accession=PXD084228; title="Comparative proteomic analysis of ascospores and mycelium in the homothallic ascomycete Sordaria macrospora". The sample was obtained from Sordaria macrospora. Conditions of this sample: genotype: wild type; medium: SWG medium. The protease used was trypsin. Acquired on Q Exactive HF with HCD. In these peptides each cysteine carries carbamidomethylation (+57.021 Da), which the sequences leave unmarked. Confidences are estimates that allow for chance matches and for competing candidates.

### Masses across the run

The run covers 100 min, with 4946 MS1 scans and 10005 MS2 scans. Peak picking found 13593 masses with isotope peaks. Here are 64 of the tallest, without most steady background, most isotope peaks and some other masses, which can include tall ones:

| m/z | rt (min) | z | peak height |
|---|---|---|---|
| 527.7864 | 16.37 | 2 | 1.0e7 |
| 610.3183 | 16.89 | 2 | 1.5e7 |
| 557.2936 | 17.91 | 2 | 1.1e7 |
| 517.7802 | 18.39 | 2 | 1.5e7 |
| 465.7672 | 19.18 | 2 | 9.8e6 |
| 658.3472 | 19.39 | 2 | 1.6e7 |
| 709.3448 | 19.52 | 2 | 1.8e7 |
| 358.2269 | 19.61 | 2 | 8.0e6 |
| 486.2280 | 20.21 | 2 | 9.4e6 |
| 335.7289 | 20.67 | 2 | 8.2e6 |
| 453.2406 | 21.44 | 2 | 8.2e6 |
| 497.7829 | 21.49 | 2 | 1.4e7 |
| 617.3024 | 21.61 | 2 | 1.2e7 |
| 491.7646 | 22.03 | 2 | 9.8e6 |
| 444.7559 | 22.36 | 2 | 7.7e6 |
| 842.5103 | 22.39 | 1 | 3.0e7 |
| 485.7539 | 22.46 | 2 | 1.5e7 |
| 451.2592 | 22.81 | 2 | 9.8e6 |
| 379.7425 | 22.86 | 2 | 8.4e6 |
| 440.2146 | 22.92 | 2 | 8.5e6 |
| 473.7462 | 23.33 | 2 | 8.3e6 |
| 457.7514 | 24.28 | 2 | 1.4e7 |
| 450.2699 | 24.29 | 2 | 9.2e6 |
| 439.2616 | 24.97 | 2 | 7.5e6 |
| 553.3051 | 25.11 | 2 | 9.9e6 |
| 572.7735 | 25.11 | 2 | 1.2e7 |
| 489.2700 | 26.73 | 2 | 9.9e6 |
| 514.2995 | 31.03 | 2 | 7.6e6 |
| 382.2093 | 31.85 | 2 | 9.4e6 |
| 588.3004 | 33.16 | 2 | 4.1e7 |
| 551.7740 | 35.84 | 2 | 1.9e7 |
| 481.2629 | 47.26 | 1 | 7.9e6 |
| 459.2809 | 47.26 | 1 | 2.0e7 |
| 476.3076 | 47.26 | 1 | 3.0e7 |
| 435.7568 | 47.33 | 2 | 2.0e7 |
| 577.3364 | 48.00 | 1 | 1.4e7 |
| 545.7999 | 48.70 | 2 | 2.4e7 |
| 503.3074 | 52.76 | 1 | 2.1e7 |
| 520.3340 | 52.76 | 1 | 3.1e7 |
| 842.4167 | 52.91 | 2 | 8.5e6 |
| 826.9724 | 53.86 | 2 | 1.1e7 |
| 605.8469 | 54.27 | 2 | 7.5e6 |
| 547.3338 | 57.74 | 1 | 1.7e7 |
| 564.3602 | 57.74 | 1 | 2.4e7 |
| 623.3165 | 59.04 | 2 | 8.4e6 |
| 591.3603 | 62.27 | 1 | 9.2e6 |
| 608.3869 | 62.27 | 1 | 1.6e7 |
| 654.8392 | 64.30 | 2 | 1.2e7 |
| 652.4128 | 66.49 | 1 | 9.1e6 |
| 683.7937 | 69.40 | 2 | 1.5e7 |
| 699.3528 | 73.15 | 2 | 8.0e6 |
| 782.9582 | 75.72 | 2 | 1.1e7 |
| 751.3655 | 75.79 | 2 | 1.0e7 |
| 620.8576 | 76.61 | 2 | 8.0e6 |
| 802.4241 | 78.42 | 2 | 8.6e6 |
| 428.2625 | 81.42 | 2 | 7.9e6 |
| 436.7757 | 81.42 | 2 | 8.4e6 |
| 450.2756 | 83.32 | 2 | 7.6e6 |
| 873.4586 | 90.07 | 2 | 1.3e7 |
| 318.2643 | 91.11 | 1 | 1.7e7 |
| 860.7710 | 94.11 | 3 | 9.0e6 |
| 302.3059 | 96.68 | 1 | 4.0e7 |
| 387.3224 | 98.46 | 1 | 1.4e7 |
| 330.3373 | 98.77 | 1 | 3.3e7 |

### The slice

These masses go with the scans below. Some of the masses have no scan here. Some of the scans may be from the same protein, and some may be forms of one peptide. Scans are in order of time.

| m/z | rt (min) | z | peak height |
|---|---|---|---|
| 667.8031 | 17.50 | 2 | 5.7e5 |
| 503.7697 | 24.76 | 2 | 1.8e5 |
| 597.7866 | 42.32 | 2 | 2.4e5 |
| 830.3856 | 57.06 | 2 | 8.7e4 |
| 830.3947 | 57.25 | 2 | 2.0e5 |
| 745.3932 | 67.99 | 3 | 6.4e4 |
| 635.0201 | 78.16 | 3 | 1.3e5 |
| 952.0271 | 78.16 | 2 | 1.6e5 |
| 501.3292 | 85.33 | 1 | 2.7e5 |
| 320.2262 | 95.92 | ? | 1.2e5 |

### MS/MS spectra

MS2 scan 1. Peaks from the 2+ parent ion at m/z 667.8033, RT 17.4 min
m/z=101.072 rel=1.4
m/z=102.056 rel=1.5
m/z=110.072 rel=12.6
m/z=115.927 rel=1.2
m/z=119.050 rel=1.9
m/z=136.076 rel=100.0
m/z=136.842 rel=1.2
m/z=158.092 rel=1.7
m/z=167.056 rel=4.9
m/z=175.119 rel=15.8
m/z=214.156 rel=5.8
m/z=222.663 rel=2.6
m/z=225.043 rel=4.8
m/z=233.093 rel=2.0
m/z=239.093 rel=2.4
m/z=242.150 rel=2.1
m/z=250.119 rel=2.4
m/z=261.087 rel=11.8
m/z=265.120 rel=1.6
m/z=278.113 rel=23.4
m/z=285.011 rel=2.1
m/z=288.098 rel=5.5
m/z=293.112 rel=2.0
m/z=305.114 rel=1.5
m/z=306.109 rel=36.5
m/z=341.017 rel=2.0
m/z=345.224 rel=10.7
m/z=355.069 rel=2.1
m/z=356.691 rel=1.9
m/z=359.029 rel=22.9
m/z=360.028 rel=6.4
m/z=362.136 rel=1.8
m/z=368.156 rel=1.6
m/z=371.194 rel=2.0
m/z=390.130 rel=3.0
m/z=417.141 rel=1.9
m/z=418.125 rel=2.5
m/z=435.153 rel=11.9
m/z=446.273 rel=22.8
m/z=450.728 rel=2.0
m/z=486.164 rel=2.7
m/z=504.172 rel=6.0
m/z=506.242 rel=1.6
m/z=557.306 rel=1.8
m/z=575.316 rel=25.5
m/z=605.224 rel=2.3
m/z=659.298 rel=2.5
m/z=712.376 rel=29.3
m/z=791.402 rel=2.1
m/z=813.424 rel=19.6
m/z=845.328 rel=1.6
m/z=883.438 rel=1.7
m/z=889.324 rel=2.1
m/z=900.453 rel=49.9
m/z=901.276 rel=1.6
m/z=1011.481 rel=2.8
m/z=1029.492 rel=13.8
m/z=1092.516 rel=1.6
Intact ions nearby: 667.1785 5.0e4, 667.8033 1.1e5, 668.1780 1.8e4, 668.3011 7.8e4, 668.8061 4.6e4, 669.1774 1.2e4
Assignment: SSMEEDPLRDR
Estimated confidence: more likely than not
Could also be: none close
Protein: Uncharacterized protein (SMACR_00600, A0A8S8ZKL8), if the peptide is right
Annotated peaks: 102.06 -> imm. E, 158.09 -> y1-NH3, 175.12 -> y1, 278.11 -> a3, 288.10 -> b3-H2O, 306.11 -> b3, 390.13 -> internal MEE, 417.14 -> b4-H2O, 435.15 -> b4, 450.73 -> y7²⁺, 506.24 -> y8-H2O²⁺, 659.30 -> prec-NH3²⁺, 883.44 -> y7-NH3, 900.45 -> y7, 1011.48 -> y8-H2O, 1029.49 -> y8

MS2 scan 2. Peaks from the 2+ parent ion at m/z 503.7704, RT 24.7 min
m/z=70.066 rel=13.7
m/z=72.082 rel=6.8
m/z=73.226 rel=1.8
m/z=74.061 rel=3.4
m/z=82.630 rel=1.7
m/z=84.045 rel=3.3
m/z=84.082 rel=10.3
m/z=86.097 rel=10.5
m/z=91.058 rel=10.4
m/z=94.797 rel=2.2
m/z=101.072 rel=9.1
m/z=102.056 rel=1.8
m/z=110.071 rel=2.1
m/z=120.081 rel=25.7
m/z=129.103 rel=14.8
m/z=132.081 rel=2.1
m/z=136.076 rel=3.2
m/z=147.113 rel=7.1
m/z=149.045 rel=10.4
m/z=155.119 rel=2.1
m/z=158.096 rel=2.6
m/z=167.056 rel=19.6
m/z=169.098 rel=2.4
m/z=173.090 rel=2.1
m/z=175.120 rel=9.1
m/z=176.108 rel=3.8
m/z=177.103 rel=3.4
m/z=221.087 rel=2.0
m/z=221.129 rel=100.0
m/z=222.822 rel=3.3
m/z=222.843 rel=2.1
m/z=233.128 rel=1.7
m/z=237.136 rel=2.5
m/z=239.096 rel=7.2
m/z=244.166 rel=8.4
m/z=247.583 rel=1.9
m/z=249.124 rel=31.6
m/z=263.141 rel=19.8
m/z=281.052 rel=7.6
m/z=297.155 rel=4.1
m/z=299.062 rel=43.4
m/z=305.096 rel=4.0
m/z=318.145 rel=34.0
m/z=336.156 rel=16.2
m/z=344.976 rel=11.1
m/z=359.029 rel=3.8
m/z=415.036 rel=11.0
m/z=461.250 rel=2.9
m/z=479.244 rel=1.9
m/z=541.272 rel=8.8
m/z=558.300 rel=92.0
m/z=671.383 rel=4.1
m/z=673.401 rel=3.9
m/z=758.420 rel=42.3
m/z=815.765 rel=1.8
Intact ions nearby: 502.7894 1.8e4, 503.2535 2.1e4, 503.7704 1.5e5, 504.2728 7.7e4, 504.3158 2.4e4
Assignment: TFSLPAQSR
Estimated confidence: almost certain
Could also be: none close
Protein: Uncharacterized protein (SMACR_01967, A0A8S8ZPQ4)
Annotated peaks: 70.07 -> imm. P, 74.06 -> a1, 84.05 -> imm. Q-NH3, 86.10 -> imm. L/I, 101.07 -> imm. Q, 120.08 -> imm. F, 169.10 -> internal PA, 175.12 -> y1, 221.13 -> a2, 249.12 -> b2, 297.16 -> internal PAQ, 318.15 -> b3-H2O, 336.16 -> b3, 461.25 -> y4, 541.27 -> y5-NH3, 558.30 -> y5, 671.38 -> y6, 758.42 -> y7

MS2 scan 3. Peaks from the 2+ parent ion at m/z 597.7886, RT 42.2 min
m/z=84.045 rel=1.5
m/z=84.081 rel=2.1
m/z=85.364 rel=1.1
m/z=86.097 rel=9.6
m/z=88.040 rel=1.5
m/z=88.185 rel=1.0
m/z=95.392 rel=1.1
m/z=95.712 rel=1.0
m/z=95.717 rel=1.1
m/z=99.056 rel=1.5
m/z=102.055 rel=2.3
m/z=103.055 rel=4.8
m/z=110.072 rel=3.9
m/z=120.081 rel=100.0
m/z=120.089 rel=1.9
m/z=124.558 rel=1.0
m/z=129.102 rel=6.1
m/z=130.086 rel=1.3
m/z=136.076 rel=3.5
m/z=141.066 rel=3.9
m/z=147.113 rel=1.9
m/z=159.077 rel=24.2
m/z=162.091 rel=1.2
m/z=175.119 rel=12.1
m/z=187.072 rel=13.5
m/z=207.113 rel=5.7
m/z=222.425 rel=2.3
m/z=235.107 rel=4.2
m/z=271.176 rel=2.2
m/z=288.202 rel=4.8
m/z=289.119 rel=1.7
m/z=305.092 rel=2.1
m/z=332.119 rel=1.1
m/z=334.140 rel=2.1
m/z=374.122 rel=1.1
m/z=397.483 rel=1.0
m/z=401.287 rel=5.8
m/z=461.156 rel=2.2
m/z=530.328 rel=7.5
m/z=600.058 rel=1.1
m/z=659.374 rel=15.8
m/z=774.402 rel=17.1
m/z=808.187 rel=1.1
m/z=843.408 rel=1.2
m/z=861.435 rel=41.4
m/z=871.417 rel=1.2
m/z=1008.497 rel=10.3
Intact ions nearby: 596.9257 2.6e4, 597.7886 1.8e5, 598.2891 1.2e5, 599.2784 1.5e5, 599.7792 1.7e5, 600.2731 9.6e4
Assignment: DAFSDEEIIR
Estimated confidence: almost certain
Could also be: none close
Protein: HMA domain-containing protein (SMACR_08246, A0A8S8ZQ87)
Annotated peaks: 84.05 -> imm. E-H2O, 86.10 -> imm. L/I, 88.04 -> a1, 102.06 -> imm. E, 120.08 -> imm. F, 159.08 -> a2, 175.12 -> y1, 187.07 -> b2, 207.11 -> internal FS-CO, 235.11 -> internal FS, 271.18 -> y2-NH3, 288.20 -> y2, 334.14 -> b3, 374.12 -> internal DEE, 401.29 -> y3, 530.33 -> y4, 659.37 -> y5, 774.40 -> y6, 843.41 -> y7-H2O, 861.44 -> y7, 1008.50 -> y8

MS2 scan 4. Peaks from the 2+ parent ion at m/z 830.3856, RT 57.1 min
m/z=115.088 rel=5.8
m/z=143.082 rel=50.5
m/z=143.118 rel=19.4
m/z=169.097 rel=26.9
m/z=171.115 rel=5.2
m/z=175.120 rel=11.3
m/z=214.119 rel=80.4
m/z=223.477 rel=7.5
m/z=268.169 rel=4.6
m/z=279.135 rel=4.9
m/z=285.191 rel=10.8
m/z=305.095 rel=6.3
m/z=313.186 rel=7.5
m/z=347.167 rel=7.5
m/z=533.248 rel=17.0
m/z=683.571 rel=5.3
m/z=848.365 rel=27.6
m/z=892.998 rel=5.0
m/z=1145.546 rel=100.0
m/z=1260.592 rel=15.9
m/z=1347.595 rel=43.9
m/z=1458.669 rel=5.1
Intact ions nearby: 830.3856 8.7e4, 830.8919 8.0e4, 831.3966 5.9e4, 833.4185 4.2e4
Assignment: AAAVSDPSIWEWGDR
Estimated confidence: highly likely
Could also be: none close
Protein: Uncharacterized protein (SMACR_00600, A0A8S8ZKL8)
Annotated peaks: 115.09 -> a2, 143.08 -> b2, 143.12 -> internal AV-CO, 171.12 -> internal AV, 175.12 -> y1, 214.12 -> b3, 285.19 -> a4, 313.19 -> b4, 347.17 -> y3, 533.25 -> y4, 848.37 -> y6, 1145.55 -> y9, 1347.60 -> y11

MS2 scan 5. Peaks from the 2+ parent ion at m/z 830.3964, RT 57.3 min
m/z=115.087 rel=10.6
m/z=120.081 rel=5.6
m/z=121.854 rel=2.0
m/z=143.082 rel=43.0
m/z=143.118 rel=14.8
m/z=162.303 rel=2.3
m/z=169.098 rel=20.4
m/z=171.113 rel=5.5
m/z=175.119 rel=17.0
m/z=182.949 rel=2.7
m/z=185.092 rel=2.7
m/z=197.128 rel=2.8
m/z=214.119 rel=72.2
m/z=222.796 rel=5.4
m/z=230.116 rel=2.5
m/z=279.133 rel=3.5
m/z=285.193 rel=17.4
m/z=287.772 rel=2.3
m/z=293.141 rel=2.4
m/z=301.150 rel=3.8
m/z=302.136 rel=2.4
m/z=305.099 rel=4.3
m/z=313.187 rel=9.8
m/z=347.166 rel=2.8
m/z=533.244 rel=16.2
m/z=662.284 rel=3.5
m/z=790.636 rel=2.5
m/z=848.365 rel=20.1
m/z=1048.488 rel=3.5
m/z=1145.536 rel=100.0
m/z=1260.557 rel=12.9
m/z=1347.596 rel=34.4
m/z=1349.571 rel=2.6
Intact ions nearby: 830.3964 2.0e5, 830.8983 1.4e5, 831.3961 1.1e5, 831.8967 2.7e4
The same precursor as scan 4 and at about the same time. The peaks in common include scan 4's b3, b4, y1, y3, y4, y6, y9 and y11.
Assignment: AAAVSDPSIWEWGDR
Estimated confidence: almost certain
Could also be: none close
Protein: Uncharacterized protein (SMACR_00600, A0A8S8ZKL8)
Annotated peaks: 115.09 -> a2, 143.08 -> b2, 143.12 -> internal AV-CO, 171.11 -> internal AV, 175.12 -> y1, 185.09 -> internal PS, 214.12 -> b3, 285.19 -> a4, 302.14 -> internal VSD, 313.19 -> b4, 347.17 -> y3, 533.24 -> y4, 662.28 -> y5, 848.37 -> y6, 1048.49 -> y8, 1145.54 -> y9, 1260.56 -> y10, 1347.60 -> y11

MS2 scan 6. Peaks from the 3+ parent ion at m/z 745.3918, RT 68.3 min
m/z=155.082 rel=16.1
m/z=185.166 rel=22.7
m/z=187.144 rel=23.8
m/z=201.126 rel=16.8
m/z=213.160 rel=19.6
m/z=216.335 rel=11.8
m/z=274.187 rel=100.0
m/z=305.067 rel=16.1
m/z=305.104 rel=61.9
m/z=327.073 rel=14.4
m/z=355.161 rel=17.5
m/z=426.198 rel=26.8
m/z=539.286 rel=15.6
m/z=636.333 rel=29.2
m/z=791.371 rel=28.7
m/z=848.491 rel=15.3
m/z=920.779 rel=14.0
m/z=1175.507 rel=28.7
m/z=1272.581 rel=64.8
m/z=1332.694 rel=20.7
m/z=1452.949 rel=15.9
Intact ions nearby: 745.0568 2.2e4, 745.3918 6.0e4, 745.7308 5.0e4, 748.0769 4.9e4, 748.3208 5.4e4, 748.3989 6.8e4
Assignment: VIPLPAGEAIPGPTESEWDVR picked at isotope +1
Estimated confidence: highly likely
Could also be: none close
Protein: Uncharacterized protein (SMACR_00600, A0A8S8ZKL8)
Annotated peaks: 155.08 -> internal PG, 185.17 -> a2, 213.16 -> b2, 274.19 -> y2, 355.16 -> internal PAGE, 426.20 -> internal PAGEA, 539.29 -> internal PAGEAI, 791.37 -> y6, 848.49 -> b9, 1272.58 -> y11

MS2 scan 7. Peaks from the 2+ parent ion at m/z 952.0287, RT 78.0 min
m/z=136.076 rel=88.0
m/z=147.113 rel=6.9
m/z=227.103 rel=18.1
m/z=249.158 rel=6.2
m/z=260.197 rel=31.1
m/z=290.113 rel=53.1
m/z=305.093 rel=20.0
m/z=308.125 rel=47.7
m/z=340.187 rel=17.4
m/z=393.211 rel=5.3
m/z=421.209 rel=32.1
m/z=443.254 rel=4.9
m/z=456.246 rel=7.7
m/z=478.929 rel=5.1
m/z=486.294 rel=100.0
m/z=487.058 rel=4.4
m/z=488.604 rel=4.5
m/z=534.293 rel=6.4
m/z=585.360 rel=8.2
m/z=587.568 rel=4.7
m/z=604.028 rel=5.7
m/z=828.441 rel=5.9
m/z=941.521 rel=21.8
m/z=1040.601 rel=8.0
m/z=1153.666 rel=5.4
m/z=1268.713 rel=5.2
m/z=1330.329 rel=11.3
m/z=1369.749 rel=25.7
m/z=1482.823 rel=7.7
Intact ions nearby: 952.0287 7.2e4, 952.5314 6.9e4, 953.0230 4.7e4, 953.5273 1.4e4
Assignment: GSYLITDIVLNEVPEIK
Estimated confidence: almost certain
Could also be: none close
Protein: Uncharacterized protein (SMACR_01967, A0A8S8ZPQ4)
Annotated peaks: 136.08 -> imm. Y, 147.11 -> y1, 227.10 -> internal PE, 260.20 -> y2, 290.11 -> b3-H2O, 308.13 -> b3, 340.19 -> internal PEI, 393.21 -> a4, 421.21 -> b4, 456.25 -> internal VLNE, 486.29 -> y4, 534.29 -> b5, 585.36 -> y5, 828.44 -> y7, 941.52 -> y8, 1040.60 -> y9, 1153.67 -> y10, 1268.71 -> y11, 1369.75 -> y12, 1482.82 -> y13

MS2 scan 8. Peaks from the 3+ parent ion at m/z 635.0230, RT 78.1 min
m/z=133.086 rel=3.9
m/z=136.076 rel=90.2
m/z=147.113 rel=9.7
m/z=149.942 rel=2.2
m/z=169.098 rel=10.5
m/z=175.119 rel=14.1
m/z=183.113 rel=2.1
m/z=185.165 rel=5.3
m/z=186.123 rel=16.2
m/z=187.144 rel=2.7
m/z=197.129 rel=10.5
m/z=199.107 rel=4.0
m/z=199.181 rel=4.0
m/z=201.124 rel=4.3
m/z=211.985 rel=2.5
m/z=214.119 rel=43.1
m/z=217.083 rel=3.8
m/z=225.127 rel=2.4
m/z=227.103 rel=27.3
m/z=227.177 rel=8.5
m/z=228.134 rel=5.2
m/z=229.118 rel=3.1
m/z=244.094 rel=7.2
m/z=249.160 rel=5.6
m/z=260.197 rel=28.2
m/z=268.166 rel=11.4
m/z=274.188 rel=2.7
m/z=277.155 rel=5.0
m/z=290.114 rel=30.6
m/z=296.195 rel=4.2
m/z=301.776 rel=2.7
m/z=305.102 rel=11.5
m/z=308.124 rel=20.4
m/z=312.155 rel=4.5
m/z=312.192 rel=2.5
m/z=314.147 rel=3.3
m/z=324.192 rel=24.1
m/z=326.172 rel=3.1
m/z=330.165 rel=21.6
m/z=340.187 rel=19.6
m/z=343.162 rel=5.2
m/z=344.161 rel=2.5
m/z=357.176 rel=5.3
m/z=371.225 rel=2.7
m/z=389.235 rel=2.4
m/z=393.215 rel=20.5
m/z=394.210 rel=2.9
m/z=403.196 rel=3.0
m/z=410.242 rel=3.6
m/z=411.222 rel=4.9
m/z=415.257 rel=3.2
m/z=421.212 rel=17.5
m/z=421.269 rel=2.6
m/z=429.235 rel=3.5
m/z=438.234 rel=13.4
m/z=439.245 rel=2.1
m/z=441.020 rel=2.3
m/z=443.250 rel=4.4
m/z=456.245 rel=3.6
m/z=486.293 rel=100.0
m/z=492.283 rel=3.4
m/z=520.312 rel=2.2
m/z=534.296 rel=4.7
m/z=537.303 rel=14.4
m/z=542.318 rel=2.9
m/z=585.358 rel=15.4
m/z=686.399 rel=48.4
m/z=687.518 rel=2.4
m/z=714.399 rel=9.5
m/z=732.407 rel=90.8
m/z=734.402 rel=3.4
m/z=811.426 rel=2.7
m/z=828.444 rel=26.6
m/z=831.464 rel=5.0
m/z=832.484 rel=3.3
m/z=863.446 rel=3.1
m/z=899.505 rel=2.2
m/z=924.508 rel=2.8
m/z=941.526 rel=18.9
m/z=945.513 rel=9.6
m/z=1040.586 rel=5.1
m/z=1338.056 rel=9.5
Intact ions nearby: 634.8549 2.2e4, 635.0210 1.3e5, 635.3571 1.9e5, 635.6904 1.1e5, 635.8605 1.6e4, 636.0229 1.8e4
Same neutral mass as scan 7, at another charge and at about the same time. Shared peaks include scan 7's b5, y1, y2, y4, y5, y7, y8 and y9.
Assignment: GSYLITDIVLNEVPEIK
Estimated confidence: almost certain
Could also be: none close
Protein: Uncharacterized protein (SMACR_01967, A0A8S8ZPQ4)
Annotated peaks: 136.08 -> imm. Y, 147.11 -> y1, 197.13 -> internal VP, 199.11 -> internal PE-CO, 199.18 -> internal LI-CO, 201.12 -> internal DI-CO, 217.08 -> internal TD, 227.10 -> internal PE, 227.18 -> internal LI, 228.13 -> internal LN, 229.12 -> internal DI, 244.09 -> internal NE, 249.16 -> internal YL-CO, 260.20 -> y2, 277.16 -> internal YL, 290.11 -> b3-H2O, 308.12 -> b3, 312.16 -> internal ITD-H2O, 326.17 -> internal EVP, 330.17 -> internal ITD, 340.19 -> internal PEI, 343.16 -> internal NEV, 357.18 -> internal LNE, 371.23 -> y3-H2O, 389.24 -> y3, 393.22 -> a4, 403.20 -> b4-H2O, 421.21 -> b4, 429.24 -> internal TDIV, 443.25 -> internal LITD, 456.25 -> internal VLNE, 486.29 -> y4, 534.30 -> b5, 585.36 -> y5, 714.40 -> y6, 811.43 -> y7-NH3, 828.44 -> y7, 863.45 -> b8, 924.51 -> y8-NH3, 941.53 -> y8, 1040.59 -> y9

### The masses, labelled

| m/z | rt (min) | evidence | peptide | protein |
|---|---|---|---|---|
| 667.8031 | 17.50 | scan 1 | SSMEEDPLRDR (uncertain) | Uncharacterized protein (A0A8S8ZKL8), if the peptide is right |
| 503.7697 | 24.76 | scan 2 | TFSLPAQSR | Uncharacterized protein (A0A8S8ZPQ4) |
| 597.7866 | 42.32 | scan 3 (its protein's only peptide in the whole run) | DAFSDEEIIR | HMA domain-containing protein (A0A8S8ZQ87) (rests on one peptide) |
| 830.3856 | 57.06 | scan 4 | AAAVSDPSIWEWGDR | Uncharacterized protein (A0A8S8ZKL8) |
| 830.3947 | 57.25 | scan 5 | AAAVSDPSIWEWGDR | Uncharacterized protein (A0A8S8ZKL8) |
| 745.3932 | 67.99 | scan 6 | VIPLPAGEAIPGPTESEWDVR picked at isotope +1 | Uncharacterized protein (A0A8S8ZKL8) |
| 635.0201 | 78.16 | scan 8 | GSYLITDIVLNEVPEIK | Uncharacterized protein (A0A8S8ZPQ4) |
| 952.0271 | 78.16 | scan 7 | GSYLITDIVLNEVPEIK | Uncharacterized protein (A0A8S8ZPQ4) |
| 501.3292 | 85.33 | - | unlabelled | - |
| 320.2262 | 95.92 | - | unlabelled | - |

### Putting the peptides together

- Scans 2, 7 and 8: 2 peptides of Uncharacterized protein (SMACR_01967, A0A8S8ZPQ4). These scans cover residues 86-111 of its 227 residues.
- Scans 4, 5 and 6: 2 peptides of Uncharacterized protein (SMACR_00600, A0A8S8ZKL8). These scans cover residues 142-156 and 325-345 of its 523 residues. Scan 1 may belong here too.